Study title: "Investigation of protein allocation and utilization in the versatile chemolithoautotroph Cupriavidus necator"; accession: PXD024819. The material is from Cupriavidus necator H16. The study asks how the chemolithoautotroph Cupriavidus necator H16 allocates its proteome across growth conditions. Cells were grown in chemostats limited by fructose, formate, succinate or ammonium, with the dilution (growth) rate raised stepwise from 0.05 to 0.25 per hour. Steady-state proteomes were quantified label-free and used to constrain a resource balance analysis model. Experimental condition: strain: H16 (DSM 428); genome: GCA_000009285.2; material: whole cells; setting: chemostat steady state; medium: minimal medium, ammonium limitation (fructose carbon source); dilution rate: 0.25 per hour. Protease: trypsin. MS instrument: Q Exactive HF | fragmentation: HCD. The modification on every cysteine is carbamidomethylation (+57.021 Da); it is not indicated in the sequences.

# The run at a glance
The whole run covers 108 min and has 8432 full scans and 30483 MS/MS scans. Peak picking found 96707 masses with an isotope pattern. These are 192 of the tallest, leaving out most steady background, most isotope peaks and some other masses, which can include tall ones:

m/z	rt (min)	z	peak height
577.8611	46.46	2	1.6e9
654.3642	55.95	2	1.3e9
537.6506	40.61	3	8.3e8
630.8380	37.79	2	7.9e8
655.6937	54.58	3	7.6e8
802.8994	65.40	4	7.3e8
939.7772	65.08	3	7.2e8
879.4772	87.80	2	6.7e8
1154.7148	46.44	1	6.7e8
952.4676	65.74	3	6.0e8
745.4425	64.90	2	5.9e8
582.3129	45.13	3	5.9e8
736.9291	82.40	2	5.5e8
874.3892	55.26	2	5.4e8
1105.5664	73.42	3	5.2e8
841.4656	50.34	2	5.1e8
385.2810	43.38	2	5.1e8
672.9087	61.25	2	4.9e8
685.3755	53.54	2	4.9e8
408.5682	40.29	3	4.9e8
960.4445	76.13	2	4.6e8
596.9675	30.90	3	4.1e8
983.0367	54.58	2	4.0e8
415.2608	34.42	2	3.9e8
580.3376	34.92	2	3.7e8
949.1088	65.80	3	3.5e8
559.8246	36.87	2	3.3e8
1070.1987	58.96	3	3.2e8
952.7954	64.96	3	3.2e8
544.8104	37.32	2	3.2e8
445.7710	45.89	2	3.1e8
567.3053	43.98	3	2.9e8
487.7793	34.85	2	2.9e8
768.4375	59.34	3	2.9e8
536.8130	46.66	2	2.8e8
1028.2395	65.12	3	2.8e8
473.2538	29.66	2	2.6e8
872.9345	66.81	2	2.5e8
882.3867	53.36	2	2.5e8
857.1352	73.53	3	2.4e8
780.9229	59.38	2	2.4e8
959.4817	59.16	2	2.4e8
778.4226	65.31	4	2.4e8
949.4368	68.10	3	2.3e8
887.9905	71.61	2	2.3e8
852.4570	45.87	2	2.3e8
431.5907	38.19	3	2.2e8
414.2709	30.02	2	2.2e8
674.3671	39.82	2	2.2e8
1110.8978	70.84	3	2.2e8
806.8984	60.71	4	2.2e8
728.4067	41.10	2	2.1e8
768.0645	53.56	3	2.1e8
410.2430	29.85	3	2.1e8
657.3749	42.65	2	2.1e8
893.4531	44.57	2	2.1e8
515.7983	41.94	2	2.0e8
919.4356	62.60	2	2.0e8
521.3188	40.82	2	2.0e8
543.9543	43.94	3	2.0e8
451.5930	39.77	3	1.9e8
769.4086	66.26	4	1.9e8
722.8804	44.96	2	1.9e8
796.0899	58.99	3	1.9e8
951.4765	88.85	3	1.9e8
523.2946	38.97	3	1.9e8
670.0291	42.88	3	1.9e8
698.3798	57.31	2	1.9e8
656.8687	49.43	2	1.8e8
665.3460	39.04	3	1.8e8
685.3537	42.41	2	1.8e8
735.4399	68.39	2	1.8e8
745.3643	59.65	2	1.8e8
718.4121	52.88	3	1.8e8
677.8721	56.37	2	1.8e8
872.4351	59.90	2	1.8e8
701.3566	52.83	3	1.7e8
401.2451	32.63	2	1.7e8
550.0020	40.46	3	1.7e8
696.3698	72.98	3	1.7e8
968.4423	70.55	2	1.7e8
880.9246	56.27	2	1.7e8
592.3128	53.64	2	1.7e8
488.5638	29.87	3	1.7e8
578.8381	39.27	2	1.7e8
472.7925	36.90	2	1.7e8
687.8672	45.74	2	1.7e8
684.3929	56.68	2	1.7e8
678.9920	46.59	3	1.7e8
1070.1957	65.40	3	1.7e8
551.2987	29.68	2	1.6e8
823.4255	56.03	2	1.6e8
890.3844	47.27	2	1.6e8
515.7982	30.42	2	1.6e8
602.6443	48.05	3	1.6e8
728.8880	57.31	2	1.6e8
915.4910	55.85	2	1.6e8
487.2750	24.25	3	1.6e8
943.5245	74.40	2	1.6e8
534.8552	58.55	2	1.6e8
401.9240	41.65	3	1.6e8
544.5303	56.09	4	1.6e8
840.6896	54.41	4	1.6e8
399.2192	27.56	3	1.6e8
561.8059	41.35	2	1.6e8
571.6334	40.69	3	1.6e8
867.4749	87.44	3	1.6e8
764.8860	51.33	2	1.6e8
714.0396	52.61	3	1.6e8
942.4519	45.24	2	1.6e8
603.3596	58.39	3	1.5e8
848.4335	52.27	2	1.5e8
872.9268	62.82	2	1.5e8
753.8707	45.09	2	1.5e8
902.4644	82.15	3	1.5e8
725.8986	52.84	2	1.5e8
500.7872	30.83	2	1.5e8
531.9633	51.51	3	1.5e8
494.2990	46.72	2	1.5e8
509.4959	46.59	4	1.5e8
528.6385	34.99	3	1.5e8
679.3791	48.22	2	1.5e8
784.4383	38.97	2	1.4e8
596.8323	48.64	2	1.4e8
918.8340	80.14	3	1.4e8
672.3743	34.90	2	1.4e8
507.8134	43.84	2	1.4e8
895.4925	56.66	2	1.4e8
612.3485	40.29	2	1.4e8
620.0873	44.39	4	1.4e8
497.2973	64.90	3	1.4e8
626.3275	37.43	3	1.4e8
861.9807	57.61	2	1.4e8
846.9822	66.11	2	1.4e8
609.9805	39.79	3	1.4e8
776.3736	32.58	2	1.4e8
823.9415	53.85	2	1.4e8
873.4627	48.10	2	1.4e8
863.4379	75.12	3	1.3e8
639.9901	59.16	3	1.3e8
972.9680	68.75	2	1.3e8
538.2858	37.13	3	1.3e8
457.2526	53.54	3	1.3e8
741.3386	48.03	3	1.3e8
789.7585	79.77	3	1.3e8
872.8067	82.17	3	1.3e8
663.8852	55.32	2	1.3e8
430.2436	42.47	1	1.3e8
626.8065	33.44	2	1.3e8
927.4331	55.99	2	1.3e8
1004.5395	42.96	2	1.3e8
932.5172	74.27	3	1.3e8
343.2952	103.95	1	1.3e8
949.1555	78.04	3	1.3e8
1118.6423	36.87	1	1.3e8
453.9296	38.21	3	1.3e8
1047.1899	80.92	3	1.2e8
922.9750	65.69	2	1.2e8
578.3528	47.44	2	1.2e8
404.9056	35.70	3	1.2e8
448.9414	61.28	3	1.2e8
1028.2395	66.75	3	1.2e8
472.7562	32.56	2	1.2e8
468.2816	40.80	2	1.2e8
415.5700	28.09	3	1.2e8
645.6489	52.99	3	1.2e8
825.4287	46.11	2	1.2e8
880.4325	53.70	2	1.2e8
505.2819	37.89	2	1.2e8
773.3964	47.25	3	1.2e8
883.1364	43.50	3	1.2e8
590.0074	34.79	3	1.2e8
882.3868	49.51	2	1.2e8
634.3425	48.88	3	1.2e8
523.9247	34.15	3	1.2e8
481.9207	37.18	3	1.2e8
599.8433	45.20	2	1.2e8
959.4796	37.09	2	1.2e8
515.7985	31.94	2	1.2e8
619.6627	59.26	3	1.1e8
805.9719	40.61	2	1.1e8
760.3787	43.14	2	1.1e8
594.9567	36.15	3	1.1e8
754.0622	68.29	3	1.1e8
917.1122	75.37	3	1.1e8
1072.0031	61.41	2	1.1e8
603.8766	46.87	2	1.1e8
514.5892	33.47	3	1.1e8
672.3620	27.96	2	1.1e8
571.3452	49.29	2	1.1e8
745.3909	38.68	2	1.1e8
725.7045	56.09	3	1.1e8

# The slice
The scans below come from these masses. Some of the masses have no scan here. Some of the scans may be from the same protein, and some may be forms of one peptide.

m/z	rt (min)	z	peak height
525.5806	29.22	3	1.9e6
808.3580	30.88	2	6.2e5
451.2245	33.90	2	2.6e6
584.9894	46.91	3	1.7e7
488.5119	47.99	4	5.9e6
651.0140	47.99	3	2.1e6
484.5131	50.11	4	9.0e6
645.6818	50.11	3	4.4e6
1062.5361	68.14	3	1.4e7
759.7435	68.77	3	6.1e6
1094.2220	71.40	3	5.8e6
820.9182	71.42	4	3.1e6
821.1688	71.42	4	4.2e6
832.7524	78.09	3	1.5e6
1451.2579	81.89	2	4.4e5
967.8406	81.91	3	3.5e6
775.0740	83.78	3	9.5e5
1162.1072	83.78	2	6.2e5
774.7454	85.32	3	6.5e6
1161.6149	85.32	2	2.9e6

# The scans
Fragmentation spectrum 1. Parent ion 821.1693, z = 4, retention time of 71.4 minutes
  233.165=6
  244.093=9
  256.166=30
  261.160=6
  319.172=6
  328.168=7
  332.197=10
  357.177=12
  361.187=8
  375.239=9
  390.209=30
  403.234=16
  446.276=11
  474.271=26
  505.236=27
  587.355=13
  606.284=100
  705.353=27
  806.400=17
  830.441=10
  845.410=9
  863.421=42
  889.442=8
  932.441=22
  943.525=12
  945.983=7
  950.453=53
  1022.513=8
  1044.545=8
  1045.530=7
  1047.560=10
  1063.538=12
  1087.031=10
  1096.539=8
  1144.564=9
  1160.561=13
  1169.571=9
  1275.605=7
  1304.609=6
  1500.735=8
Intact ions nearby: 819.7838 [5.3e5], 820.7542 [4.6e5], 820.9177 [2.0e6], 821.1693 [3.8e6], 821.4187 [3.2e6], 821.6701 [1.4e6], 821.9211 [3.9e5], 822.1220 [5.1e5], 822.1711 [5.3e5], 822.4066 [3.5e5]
Peaks accounted for: 233.17 = int(LF-CO), 244.09 = int(DQ), 256.17 = b3+, 261.16 = int(LF), 319.17 = y3+, 328.17 = int(PVM), 332.20 = int(ALF), 357.18 = int(IDQ), 375.24 = a4+, 390.21 = y4+, 403.23 = b4+, 446.28 = a5+, 474.27 = b5+, 505.24 = y5+, 587.36 = b6+, 606.28 = y6+, 705.35 = y7+, 806.40 = y8+, 830.44 = b8+, 845.41 = y9-H2O+, 863.42 = y9+, 889.44 = b16++, 932.44 = y10-H2O+, 943.53 = b9+, 945.98 = b17++, 950.45 = y10+, 1022.51 = y20-H2O++, 1045.53 = y11-H2O+, 1063.54 = y11+, 1087.03 = y21-H2O++, 1160.56 = y22-H2O++, 1169.57 = y22++
ID: AALFAIDQLFEDTGERLPVMISGTVTDASGR with an M+1 precursor
Confidence in the match: almost certain
Source protein: Methionine synthase (E6A55_00765, A0AAE5ZA79)

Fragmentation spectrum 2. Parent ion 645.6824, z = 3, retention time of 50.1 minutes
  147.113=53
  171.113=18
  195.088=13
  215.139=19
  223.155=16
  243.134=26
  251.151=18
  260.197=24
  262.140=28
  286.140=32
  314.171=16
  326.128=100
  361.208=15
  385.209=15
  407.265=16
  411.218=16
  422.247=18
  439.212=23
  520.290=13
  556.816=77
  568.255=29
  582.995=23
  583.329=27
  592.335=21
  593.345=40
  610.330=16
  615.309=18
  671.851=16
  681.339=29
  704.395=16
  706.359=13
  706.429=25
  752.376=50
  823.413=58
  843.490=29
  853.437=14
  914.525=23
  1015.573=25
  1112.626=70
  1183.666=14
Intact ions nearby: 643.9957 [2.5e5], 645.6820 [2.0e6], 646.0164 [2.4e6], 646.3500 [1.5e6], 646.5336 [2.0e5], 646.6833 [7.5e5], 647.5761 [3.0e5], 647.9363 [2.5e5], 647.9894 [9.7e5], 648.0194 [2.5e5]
Peaks accounted for: 147.11 = y1+, 195.09 = int(GH), 215.14 = int(IE-CO), 223.16 = int(HI-CO), 243.13 = int(IE), 251.15 = int(HI), 260.20 = y2+, 314.17 = int(ELA), 326.13 = b3+, 385.21 = int(ELAA), 407.27 = y3+, 411.22 = a4+, 422.25 = y6++, 439.21 = b4+, 520.29 = int(PTAHI), 556.82 = y9++, 568.26 = b5+, 583.00 = y15+++, 583.33 = y10-H2O++, 592.34 = y10++, 593.35 = y4+, 615.31 = b12++, 671.85 = b13++, 681.34 = b6+, 706.43 = y5+, 752.38 = b7+, 823.41 = b8+, 843.49 = y6+, 914.53 = y7+, 1015.57 = y8+, 1112.63 = y9+, 1183.67 = y10+
ID: MGHIELAAPTAHIWFLK
Confidence in the match: almost certain
Source protein: DNA-directed RNA polymerase subunit beta' (rpoC, Q0K607)

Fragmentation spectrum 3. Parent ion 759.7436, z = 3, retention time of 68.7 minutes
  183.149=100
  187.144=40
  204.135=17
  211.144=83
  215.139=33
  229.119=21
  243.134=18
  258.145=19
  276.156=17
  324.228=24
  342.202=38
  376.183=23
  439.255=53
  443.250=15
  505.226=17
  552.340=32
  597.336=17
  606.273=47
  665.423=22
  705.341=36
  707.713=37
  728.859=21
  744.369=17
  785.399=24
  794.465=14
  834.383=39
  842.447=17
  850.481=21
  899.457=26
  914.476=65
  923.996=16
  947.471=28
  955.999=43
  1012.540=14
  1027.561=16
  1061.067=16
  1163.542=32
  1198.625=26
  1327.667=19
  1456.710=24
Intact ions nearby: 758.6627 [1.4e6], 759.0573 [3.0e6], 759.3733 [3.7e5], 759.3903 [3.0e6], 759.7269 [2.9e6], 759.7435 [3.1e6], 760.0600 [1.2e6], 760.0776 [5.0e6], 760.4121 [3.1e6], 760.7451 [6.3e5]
Peaks accounted for: 258.15 = y2-H2O+, 276.16 = y2+, 324.23 = int(PLL), 342.20 = int(LLD), 439.26 = int(PLLD), 443.25 = y4-NH3+, 552.34 = int(PLLDL), 597.34 = y5+, 665.42 = int(PLLDLI), 707.71 = y19+++, 728.86 = y13++, 744.37 = y6+, 785.40 = y14++, 850.48 = y8-CH4SO+, 899.46 = y16++, 914.48 = y8+, 924.00 = y17-CH4SO++, 956.00 = y17++, 1012.54 = y18++, 1027.56 = y9+, 1061.07 = y19++, 1198.63 = y11+, 1327.67 = y12+, 1456.71 = y13+
ID: GVPLLDLIEEGNLGLM[+15.9949]HAIEK
Confidence in the match: almost certain
Source protein: RNA polymerase sigma factor RpoS (rpoS, Q0K953)

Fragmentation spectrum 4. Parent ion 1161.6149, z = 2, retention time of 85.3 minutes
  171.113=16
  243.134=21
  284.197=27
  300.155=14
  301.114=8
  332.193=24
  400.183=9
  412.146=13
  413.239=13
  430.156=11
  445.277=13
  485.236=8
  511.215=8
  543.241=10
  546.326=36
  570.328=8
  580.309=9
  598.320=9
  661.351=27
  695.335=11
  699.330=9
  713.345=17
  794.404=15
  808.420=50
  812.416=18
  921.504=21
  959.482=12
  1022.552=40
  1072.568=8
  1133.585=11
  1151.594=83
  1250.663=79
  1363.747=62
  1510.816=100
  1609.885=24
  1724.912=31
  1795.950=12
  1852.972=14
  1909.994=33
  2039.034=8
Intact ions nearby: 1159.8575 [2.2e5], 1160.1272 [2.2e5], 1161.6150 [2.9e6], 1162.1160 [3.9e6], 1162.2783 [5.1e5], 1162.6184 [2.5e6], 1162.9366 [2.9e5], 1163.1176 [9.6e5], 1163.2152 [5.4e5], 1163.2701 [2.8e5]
Peaks accounted for: 171.11 = b2+, 243.13 = int(LE), 284.20 = b3+, 300.16 = int(LEG), 301.11 = int(GGAD), 332.19 = y3+, 413.24 = b4+, 445.28 = y4+, 546.33 = y5+, 570.33 = a7+, 580.31 = b7-H2O+, 598.32 = b7+, 661.35 = y6+, 695.34 = b8-H2O+, 713.35 = b8+, 794.40 = b9-H2O+, 808.42 = y7+, 812.42 = b9+, 921.50 = y8+, 959.48 = b10+, 1022.55 = y9+, 1072.57 = b11+, 1133.59 = y10-H2O+, 1151.59 = y10+, 1250.66 = y11+, 1363.75 = y12+, 1510.82 = y13+, 1609.89 = y14+, 1724.91 = y15+, 1795.95 = y16+, 1852.97 = y17+, 1909.99 = y18+, 2039.03 = y19+
ID: GLLEGGADVFLVETIFDTLNAK
Confidence in the match: almost certain
Source protein: Methionine synthase (E6A55_00765, A0AAE5ZA79)

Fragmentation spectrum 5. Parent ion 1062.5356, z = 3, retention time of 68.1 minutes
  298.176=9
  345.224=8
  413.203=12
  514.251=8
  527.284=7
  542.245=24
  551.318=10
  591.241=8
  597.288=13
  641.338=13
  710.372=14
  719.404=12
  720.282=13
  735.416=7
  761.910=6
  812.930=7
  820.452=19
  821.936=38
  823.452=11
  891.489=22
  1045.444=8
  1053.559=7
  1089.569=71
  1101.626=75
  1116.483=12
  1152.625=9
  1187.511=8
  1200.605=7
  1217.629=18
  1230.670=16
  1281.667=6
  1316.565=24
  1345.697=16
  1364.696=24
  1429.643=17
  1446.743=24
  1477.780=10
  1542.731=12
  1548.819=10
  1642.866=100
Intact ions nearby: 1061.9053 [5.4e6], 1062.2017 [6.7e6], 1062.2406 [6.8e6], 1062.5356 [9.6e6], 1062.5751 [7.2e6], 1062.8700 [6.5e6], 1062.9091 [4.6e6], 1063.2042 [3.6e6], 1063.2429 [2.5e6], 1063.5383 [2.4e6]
Peaks accounted for: 298.18 = int(PVT), 345.22 = y3+, 413.20 = int(PVTD), 542.25 = int(PVTDE), 551.32 = y11++, 591.24 = b6+, 597.29 = int(PDLAAE), 719.40 = y7+, 720.28 = b7+, 812.93 = y16-H2O++, 820.45 = y8+, 821.94 = y16++, 891.49 = y9+, 1045.44 = b10+, 1101.63 = y11+, 1116.48 = b11+, 1187.51 = b12+, 1230.67 = y12+, 1316.57 = b13+, 1345.70 = y13+, 1429.64 = b14+, 1446.74 = y14+, 1542.73 = b15+, 1642.87 = y16+
ID: ADAEGFEPDLAAELIPVTDEPIATSTSVGLR with an M+1 precursor
Confidence in the match: almost certain
Source protein: RNA polymerase sigma factor RpoS (rpoS, Q0K953)

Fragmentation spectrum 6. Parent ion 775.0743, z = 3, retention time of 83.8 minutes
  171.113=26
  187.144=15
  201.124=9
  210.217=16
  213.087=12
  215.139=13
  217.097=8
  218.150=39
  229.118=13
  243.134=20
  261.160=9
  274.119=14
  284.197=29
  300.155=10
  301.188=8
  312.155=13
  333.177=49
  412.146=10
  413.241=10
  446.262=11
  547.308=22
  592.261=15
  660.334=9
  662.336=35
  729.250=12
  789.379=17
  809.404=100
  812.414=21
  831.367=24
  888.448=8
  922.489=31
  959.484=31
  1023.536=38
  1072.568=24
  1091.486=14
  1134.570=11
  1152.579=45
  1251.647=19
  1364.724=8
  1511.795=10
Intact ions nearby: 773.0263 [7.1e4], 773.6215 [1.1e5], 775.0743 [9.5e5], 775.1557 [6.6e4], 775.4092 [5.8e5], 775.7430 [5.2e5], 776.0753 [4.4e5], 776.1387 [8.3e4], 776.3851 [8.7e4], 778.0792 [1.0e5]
Against scan 4, this peptide measures about 0.99 Da heavier. Shared peaks include scan 4's b2+, b3+, b4+, b9+, b10+ and b11+. Shifted by that mass: that scan's y3+ to 333.18, y4+ to 446.26, y5+ to 547.31, y6+ to 662.34, y7+ to 809.40.
Peaks accounted for: 171.11 = b2+, 187.14 = int(TI-CO), 201.12 = y2-NH3+, 215.14 = int(TI), 218.15 = y2+, 229.12 = int(VE), 243.13 = int(LE), 261.16 = int(FL), 284.20 = b3+, 300.16 = int(LEG), 333.18 = y3+, 413.24 = b4+, 446.26 = y4+, 547.31 = y5+, 662.34 = y6+, 809.40 = y7+, 812.41 = b9+, 922.49 = y8+, 959.48 = b10+, 1023.54 = y9+, 1072.57 = b11+, 1134.57 = y10-H2O+, 1152.58 = y10+, 1251.65 = y11+, 1364.72 = y12+, 1511.80 = y13+
ID: GLLEGGADVFLVETIFDTLN[+0.9840]AK
Confidence in the match: almost certain
Source protein: Methionine synthase (E6A55_00765, A0AAE5ZA79)

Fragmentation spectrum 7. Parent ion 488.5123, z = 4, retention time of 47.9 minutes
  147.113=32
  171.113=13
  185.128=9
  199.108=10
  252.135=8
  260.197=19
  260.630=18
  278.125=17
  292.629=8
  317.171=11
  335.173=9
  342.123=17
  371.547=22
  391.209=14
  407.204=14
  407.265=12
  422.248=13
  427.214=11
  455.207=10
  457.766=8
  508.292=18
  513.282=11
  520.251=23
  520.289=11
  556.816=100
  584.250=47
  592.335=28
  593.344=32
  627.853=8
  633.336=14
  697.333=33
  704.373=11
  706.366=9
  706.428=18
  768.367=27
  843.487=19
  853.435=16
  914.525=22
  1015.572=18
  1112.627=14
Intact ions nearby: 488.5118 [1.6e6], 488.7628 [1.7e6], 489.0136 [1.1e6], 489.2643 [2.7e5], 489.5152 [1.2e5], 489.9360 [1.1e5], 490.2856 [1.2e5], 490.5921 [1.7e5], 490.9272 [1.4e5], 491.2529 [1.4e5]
Against scan 2, this peptide measures about 15.99 Da heavier. Shared peaks include that scan's y5+, y6+, y6++, y7+, y8+, y9+, y9++ and y10++. Shifted by that mass: that scan's b3+ to 342.12, b4+ to 455.21, b5+ to 584.25, b6+ to 697.33, b7+ to 768.37.
Peaks accounted for: 147.11 = y1+, 171.11 = int(PT-CO), 185.13 = int(LA), 199.11 = int(PT), 260.20 = y2+, 278.13 = b3-CH4SO+, 292.63 = b5++, 342.12 = b3+, 371.55 = y9+++, 391.21 = b4-CH4SO+, 407.20 = int(PTAH), 407.27 = y3+, 422.25 = y6++, 427.21 = a4+, 455.21 = b4+, 457.77 = y7++, 508.29 = y8++, 520.25 = b5-CH4SO+, 520.29 = int(PTAHI), 556.82 = y9++, 584.25 = b5+, 592.34 = y10++, 593.34 = y4+, 627.85 = y11++, 633.34 = b6-CH4SO+, 697.33 = b6+, 704.37 = b7-CH4SO+, 706.37 = int(PTAHIW), 706.43 = y5+, 768.37 = b7+, 843.49 = y6+, 914.53 = y7+, 1015.57 = y8+, 1112.63 = y9+
ID: M[+15.9949]GHIELAAPTAHIWFLK
Confidence in the match: almost certain
Source protein: DNA-directed RNA polymerase subunit beta' (rpoC, Q0K607)

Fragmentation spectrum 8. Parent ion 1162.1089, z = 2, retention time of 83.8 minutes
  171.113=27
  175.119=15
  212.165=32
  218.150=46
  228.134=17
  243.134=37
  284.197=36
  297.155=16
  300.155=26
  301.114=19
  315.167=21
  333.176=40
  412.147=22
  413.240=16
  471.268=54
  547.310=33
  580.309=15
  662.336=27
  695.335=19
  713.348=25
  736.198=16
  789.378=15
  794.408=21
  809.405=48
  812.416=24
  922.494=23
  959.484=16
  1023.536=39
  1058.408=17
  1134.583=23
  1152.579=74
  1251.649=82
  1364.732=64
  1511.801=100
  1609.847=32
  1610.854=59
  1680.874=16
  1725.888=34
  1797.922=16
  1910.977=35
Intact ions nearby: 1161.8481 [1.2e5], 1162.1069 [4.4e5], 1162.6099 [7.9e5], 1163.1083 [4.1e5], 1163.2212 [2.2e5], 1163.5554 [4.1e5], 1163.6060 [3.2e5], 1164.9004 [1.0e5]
Same neutral mass as scan 6, at another charge and at about the same time. Recurring here: that scan's y6+, y7+, y8+, y9+, y10+, y11+, y12+ and y13+.
Peaks accounted for: 171.11 = b2+, 218.15 = y2+, 243.13 = int(LE), 284.20 = b3+, 300.16 = int(LEG), 301.11 = int(GGAD), 315.17 = y3-H2O+, 333.18 = y3+, 413.24 = b4+, 547.31 = y5+, 580.31 = b7-H2O+, 662.34 = y6+, 695.34 = b8-H2O+, 713.35 = b8+, 794.41 = b9-H2O+, 809.41 = y7+, 812.42 = b9+, 922.49 = y8+, 959.48 = b10+, 1023.54 = y9+, 1152.58 = y10+, 1251.65 = y11+, 1364.73 = y12+, 1511.80 = y13+, 1725.89 = y15+, 1910.98 = y18+
ID: GLLEGGADVFLVETIFDTLN[+0.9840]AK
Confidence in the match: almost certain
Source protein: Methionine synthase (E6A55_00765, A0AAE5ZA79)

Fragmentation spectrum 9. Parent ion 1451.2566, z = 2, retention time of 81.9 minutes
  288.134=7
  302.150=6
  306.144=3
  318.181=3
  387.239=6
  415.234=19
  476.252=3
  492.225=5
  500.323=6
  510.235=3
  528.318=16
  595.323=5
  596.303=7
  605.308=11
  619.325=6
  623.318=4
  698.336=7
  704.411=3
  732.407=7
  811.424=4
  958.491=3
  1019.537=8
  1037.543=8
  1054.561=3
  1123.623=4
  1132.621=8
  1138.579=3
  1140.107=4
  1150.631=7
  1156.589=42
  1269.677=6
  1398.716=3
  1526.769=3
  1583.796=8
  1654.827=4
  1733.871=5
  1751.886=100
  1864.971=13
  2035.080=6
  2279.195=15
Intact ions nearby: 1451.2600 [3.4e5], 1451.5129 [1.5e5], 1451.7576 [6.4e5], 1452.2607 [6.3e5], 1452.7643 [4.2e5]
Peaks accounted for: 288.13 = b3-H2O+, 302.15 = int(GFP), 306.14 = b3+, 318.18 = int(FIG), 415.23 = int(IGFP), 476.25 = b5+, 528.32 = int(PFGLI), 595.32 = a6+, 605.31 = b6-H2O+, 623.32 = b6+, 698.34 = y6+, 811.42 = y7+, 958.49 = y8+, 1019.54 = b10-H2O+, 1037.54 = b10+, 1132.62 = b11-H2O+, 1138.58 = y10-H2O+, 1140.11 = y22++, 1150.63 = b11+, 1156.59 = y10+, 1269.68 = y11+, 1398.72 = y12+, 1526.77 = y14+, 1583.80 = y15+, 1654.83 = y16+, 1733.87 = y17-H2O+, 1751.89 = y17+, 1864.97 = y18+, 2035.08 = y20+, 2279.20 = y22+
ID: GTFIGFPFGLIPAGGAEIPTFLSYATEK
Confidence in the match: almost certain
Source protein: Putative component of transporter, tripartite tricarboxylate transport (TTT) family (H16_A3720, Q0K5E5)

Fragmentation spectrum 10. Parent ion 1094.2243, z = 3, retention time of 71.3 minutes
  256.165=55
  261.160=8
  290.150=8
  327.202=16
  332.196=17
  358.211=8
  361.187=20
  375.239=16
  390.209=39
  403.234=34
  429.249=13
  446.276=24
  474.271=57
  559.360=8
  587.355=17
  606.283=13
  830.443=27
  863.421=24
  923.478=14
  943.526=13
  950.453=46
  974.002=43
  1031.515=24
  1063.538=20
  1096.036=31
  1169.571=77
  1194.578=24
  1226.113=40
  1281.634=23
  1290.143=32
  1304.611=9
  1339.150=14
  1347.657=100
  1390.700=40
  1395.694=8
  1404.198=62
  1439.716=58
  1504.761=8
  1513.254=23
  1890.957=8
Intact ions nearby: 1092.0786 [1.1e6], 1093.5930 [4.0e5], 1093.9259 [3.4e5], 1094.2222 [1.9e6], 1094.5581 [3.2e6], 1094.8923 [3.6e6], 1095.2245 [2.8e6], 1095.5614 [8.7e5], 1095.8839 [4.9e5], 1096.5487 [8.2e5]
Peaks accounted for: 256.17 = b3+, 261.16 = int(LF), 332.20 = int(ALF), 375.24 = a4+, 390.21 = y4+, 403.23 = b4+, 446.28 = a5+, 474.27 = b5+, 559.36 = a6+, 587.36 = b6+, 606.28 = y6+, 830.44 = b8+, 863.42 = y9+, 923.48 = y18++, 943.53 = b9+, 950.45 = y10+, 974.00 = y19++, 1031.52 = y20++, 1063.54 = y11+, 1096.04 = y21++, 1169.57 = y22++, 1194.58 = y12+, 1226.11 = y23++, 1281.63 = y24-NH3++, 1290.14 = y24++, 1339.15 = y25-NH3++, 1347.66 = y25++, 1390.70 = y14+, 1395.69 = y26-NH3++, 1404.20 = y26++, 1439.72 = y27++, 1513.25 = y28++, 1890.96 = b17+
ID: AALFAIDQLFEDTGERLPVMISGTVTDASGR
Confidence in the match: almost certain
Source protein: Methionine synthase (E6A55_00765, A0AAE5ZA79)

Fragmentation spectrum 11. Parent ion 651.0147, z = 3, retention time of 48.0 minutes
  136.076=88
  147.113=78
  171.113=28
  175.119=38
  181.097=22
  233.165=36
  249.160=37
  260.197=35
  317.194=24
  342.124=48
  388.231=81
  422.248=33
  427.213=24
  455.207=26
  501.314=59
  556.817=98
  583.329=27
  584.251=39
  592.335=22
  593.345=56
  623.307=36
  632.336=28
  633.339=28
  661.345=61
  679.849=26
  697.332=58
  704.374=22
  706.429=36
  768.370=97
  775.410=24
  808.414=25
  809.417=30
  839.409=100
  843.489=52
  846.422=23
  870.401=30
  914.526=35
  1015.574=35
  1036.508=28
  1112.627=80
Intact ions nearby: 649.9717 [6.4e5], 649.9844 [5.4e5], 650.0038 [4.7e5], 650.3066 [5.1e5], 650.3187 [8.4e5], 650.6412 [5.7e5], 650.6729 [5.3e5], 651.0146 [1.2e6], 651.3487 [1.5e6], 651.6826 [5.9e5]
Same neutral mass as scan 7, in a different charge state and at about the same time. Recurring here: that scan's y5+, y6+, y6++, y7+, y8+, y9+, y9++ and y10++.
Peaks accounted for: 147.11 = y1+, 260.20 = y2+, 342.12 = b3+, 422.25 = y6++, 427.21 = a4+, 455.21 = b4+, 556.82 = y9++, 583.33 = y10-H2O++, 584.25 = b5+, 592.34 = y10++, 593.35 = y4+, 623.31 = b12++, 633.34 = b6-CH4SO+, 679.85 = b13++, 697.33 = b6+, 704.37 = b7-CH4SO+, 706.43 = y5+, 768.37 = b7+, 775.41 = b8-CH4SO+, 839.41 = b8+, 843.49 = y6+, 846.42 = b15++, 914.53 = y7+, 1015.57 = y8+, 1112.63 = y9+
ID: M[+15.9949]GHIELAAPTAHIWFLK
Confidence in the match: almost certain
Source protein: DNA-directed RNA polymerase subunit beta' (rpoC, Q0K607)
Another precursor seems to contribute: YLQGFGGDTSNFCIAAAR [z=3] - 175.12 = y1+, 317.19 = y3+, 388.23 = y4+, 501.31 = y5+, 661.35 = y6+, 808.41 = y7+

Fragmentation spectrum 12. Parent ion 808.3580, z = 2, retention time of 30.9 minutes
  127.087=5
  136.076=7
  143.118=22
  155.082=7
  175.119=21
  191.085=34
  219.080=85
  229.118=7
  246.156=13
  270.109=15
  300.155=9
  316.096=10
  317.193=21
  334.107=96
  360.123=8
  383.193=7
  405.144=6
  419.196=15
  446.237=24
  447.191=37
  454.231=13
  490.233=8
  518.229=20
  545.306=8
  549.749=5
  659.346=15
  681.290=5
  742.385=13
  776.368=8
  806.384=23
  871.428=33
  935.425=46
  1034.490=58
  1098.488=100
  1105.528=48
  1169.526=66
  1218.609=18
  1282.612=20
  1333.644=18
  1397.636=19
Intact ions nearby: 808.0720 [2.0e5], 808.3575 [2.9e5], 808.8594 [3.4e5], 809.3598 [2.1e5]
Peaks accounted for: 136.08 = imm. Y, 155.08 = b2-CH4SO+, 175.12 = y1+, 191.09 = a2+, 219.08 = b2+, 229.12 = int(DL), 246.16 = y2+, 270.11 = b3-CH4SO+, 300.16 = int(ADL), 316.10 = b3-H2O+, 317.19 = y3+, 334.11 = b3+, 383.19 = b4-CH4SO+, 419.20 = a4+, 446.24 = y4+, 447.19 = b4+, 454.23 = b5-CH4SO+, 490.23 = a5+, 518.23 = b5+, 545.31 = y5+, 549.75 = y9++, 659.35 = y6+, 681.29 = b6+, 742.39 = y7-CH4SO+, 806.38 = y7+, 871.43 = y8-CH4SO+, 935.43 = y8+, 1034.49 = y9-CH4SO+, 1098.49 = y9+, 1105.53 = y10-CH4SO+, 1169.53 = y10+, 1218.61 = y11-CH4SO+, 1282.61 = y11+, 1333.64 = y12-CH4SO+, 1397.64 = y12+
ID: M[+15.9949]ADLAYEM[+15.9949]NVEAAR
Confidence in the match: almost certain
Source protein: Methionine synthase (E6A55_00765, A0AAE5ZA79)

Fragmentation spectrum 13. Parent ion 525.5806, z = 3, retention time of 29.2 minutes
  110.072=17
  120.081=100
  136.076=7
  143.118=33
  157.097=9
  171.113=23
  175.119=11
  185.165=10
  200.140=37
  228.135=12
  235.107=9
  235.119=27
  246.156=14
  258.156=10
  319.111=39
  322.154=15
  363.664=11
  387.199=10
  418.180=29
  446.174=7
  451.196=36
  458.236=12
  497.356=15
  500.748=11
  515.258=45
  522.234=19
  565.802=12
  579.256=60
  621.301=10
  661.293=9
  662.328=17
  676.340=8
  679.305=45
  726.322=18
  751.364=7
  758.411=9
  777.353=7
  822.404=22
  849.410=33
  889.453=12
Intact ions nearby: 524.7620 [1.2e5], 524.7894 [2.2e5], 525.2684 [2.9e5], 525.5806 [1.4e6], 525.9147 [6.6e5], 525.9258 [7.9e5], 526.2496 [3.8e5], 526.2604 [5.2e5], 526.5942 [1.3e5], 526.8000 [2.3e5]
Peaks accounted for: 110.07 = imm. H, 120.08 = imm. F, 143.12 = a2+, 171.11 = b2+, 175.12 = y1+, 235.12 = int(PH), 258.16 = y2-CH4SO+, 322.15 = y2+, 363.66 = y6++, 387.20 = y3-CH4SO+, 451.20 = y3+, 458.24 = y4-CH4SO+, 515.26 = y5-CH4SO+, 522.23 = y4+, 579.26 = y5+, 621.30 = b6+, 662.33 = y6-CH4SO+, 679.31 = int(PHTDID), 726.32 = y6+, 777.35 = y7-CH4SO+, 849.41 = b8+
ID: VAPHTDIDFGAEM[+15.9949]R
Confidence in the match: almost certain
Source protein: DUF1835 domain-containing protein (E6A55_17980, A0AAE5ZHA7)

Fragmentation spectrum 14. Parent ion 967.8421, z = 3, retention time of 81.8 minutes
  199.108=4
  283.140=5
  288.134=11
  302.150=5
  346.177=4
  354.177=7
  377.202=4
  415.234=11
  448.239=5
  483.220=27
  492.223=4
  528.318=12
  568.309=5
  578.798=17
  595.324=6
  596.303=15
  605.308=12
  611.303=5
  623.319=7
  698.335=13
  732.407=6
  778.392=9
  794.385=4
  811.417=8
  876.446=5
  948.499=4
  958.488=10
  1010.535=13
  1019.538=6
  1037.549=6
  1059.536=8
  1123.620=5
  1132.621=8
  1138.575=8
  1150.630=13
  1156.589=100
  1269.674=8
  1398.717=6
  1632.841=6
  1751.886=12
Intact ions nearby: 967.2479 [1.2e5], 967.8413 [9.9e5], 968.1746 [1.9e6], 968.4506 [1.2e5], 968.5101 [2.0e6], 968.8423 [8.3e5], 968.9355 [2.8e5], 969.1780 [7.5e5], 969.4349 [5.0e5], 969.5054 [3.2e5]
Same neutral mass as scan 9, at another charge and at about the same time. The peaks in common include scan 9's b11+, y6+, y7+, y8+, y10+, y11+, y12+ and y17+.
Peaks accounted for: 199.11 = int(PT), 283.14 = int(PAGG), 288.13 = b3-H2O+, 302.15 = int(GFP), 346.18 = int(PTF), 354.18 = int(PAGGA), 377.20 = y3+, 415.23 = int(IGFP), 448.24 = y4+, 483.22 = int(PAGGAE), 528.32 = int(PFGLI), 578.80 = y10++, 595.32 = a6+, 605.31 = b6-H2O+, 611.30 = y5+, 623.32 = b6+, 698.34 = y6+, 811.42 = y7+, 876.45 = y17++, 958.49 = y8+, 1019.54 = b10-H2O+, 1037.55 = b10+, 1059.54 = y9+, 1132.62 = b11-H2O+, 1138.58 = y10-H2O+, 1150.63 = b11+, 1156.59 = y10+, 1269.67 = y11+, 1398.72 = y12+, 1632.84 = b17+, 1751.89 = y17+
ID: GTFIGFPFGLIPAGGAEIPTFLSYATEK
Confidence in the match: highly likely
Source protein: Putative component of transporter, tripartite tricarboxylate transport (TTT) family (H16_A3720, Q0K5E5)

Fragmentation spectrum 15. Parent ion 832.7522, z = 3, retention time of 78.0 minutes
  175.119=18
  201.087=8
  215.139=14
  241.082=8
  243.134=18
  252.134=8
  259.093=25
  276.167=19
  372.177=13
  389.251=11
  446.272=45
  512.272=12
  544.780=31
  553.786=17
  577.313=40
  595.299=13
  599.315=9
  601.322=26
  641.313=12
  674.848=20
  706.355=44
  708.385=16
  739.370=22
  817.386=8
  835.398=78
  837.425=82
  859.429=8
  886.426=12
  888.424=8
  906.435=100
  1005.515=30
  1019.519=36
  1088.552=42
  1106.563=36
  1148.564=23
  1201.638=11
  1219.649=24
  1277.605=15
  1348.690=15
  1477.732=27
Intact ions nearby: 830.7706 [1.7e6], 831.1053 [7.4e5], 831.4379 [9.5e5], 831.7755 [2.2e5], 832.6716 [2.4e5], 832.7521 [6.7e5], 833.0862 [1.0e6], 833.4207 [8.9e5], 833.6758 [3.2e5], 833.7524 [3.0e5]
Peaks accounted for: 175.12 = y1+, 201.09 = int(AE), 215.14 = int(TL), 241.08 = int(EE-H2O), 243.13 = int(IE), 259.09 = int(EE), 276.17 = y2+, 372.18 = int(LEE), 389.25 = y3+, 446.27 = y4+, 512.27 = int(PATLE), 544.78 = b10-H2O++, 553.79 = b10++, 577.31 = y5+, 595.30 = b5+, 601.32 = b11-H2O++, 641.31 = int(PATLEE), 674.85 = b12++, 706.36 = y6+, 708.39 = b6+, 739.37 = b13++, 817.39 = y7-H2O+, 835.40 = y7+, 837.43 = b7+, 886.43 = y16-NH3++, 888.42 = y8-H2O+, 906.44 = y8+, 1005.52 = b9+, 1019.52 = y9+, 1088.55 = b10-H2O+, 1106.56 = b10+, 1148.56 = y10+, 1201.64 = b11-H2O+, 1219.65 = b11+, 1277.61 = y11+, 1348.69 = b12+, 1477.73 = b13+
ID: [+26.0157]-FGLNHIEPATLEELAEEMGLTR
Confidence in the match: less likely
Source protein: RNA polymerase sigma factor RpoS (rpoS, Q0K953), if the peptide is right

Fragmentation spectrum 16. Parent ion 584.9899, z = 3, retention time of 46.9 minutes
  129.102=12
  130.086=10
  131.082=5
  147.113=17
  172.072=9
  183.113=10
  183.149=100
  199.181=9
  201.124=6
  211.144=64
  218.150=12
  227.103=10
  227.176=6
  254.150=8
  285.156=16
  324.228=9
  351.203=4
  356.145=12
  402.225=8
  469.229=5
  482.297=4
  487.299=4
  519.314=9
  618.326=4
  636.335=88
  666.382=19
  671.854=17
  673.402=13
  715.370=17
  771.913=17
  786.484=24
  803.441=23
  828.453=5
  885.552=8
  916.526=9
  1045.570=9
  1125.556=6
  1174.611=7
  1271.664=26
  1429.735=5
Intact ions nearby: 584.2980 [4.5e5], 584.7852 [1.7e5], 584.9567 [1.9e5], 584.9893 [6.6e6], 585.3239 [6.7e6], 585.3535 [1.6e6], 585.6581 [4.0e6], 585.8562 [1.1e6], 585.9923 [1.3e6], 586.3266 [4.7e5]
Peaks accounted for: 129.10 = y1-H2O+, 130.09 = y1-NH3+, 147.11 = y1+, 183.15 = a2+, 199.18 = int(LL-CO), 201.12 = y2-NH3+, 211.14 = b2+, 218.15 = y2+, 227.10 = int(PE), 227.18 = int(LL), 324.23 = b3+, 356.15 = int(PEE), 402.23 = y7++, 469.23 = int(PEEL), 482.30 = b5+, 519.31 = y5+, 636.34 = y11++, 666.38 = y6+, 671.85 = y12++, 715.37 = y13++, 771.91 = y14++, 803.44 = y7+, 828.45 = y15++, 916.53 = y8+, 1045.57 = y9+, 1174.61 = y10+, 1271.66 = y11+, 1429.74 = y13+
ID: PLLSAPEELHFSTLAK
Confidence in the match: almost certain
Source protein: RNA polymerase sigma factor RpoS (rpoS, Q0K953)

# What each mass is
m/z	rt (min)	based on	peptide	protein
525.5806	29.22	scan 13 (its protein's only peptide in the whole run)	VAPHTDIDFGAEM[+15.9949]R	DUF1835 domain-containing protein (A0AAE5ZHA7) (rests on one peptide)
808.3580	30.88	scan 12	M[+15.9949]ADLAYEM[+15.9949]NVEAAR	Methionine synthase (A0AAE5ZA79)
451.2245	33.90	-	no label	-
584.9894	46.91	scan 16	PLLSAPEELHFSTLAK	rpoS
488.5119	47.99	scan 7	M[+15.9949]GHIELAAPTAHIWFLK	rpoC
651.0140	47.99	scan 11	M[+15.9949]GHIELAAPTAHIWFLK	rpoC
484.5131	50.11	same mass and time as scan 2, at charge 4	MGHIELAAPTAHIWFLK	rpoC
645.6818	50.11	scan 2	MGHIELAAPTAHIWFLK	rpoC
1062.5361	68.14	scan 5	ADAEGFEPDLAAELIPVTDEPIATSTSVGLR with an M+1 precursor	rpoS
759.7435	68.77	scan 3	GVPLLDLIEEGNLGLM[+15.9949]HAIEK	rpoS
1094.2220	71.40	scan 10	AALFAIDQLFEDTGERLPVMISGTVTDASGR	Methionine synthase (A0AAE5ZA79)
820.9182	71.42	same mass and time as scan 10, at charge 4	AALFAIDQLFEDTGERLPVMISGTVTDASGR	Methionine synthase (A0AAE5ZA79)
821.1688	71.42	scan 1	AALFAIDQLFEDTGERLPVMISGTVTDASGR with an M+1 precursor	Methionine synthase (A0AAE5ZA79)
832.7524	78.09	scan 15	[+26.0157]-FGLNHIEPATLEELAEEMGLTR (only a guess)	rpoS, if the peptide is right
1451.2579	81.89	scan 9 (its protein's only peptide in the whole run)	GTFIGFPFGLIPAGGAEIPTFLSYATEK	Putative component of transporter, tripartite tricarboxylate transport (TTT) family (Q0K5E5) (rests on one peptide)
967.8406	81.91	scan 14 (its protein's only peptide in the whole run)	GTFIGFPFGLIPAGGAEIPTFLSYATEK	Putative component of transporter, tripartite tricarboxylate transport (TTT) family (Q0K5E5) (rests on one peptide)
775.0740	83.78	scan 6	GLLEGGADVFLVETIFDTLN[+0.9840]AK	Methionine synthase (A0AAE5ZA79)
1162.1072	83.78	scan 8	GLLEGGADVFLVETIFDTLN[+0.9840]AK	Methionine synthase (A0AAE5ZA79)
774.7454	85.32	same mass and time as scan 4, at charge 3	GLLEGGADVFLVETIFDTLNAK	Methionine synthase (A0AAE5ZA79)
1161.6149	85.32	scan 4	GLLEGGADVFLVETIFDTLNAK	Methionine synthase (A0AAE5ZA79)

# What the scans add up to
- Scans 1, 4, 6, 8, 10 and 12: 3 peptides of Methionine synthase (E6A55_00765, A0AAE5ZA79). These scans cover residues 108-121 and 179-231 of its 353 residues.
- Scans 3, 5 and 16: 3 peptides of RNA polymerase sigma factor RpoS (rpoS, Q0K953). These scans cover residues 34-64, 131-146 and 175-195 of its 392 residues. Scan 15 may belong here too.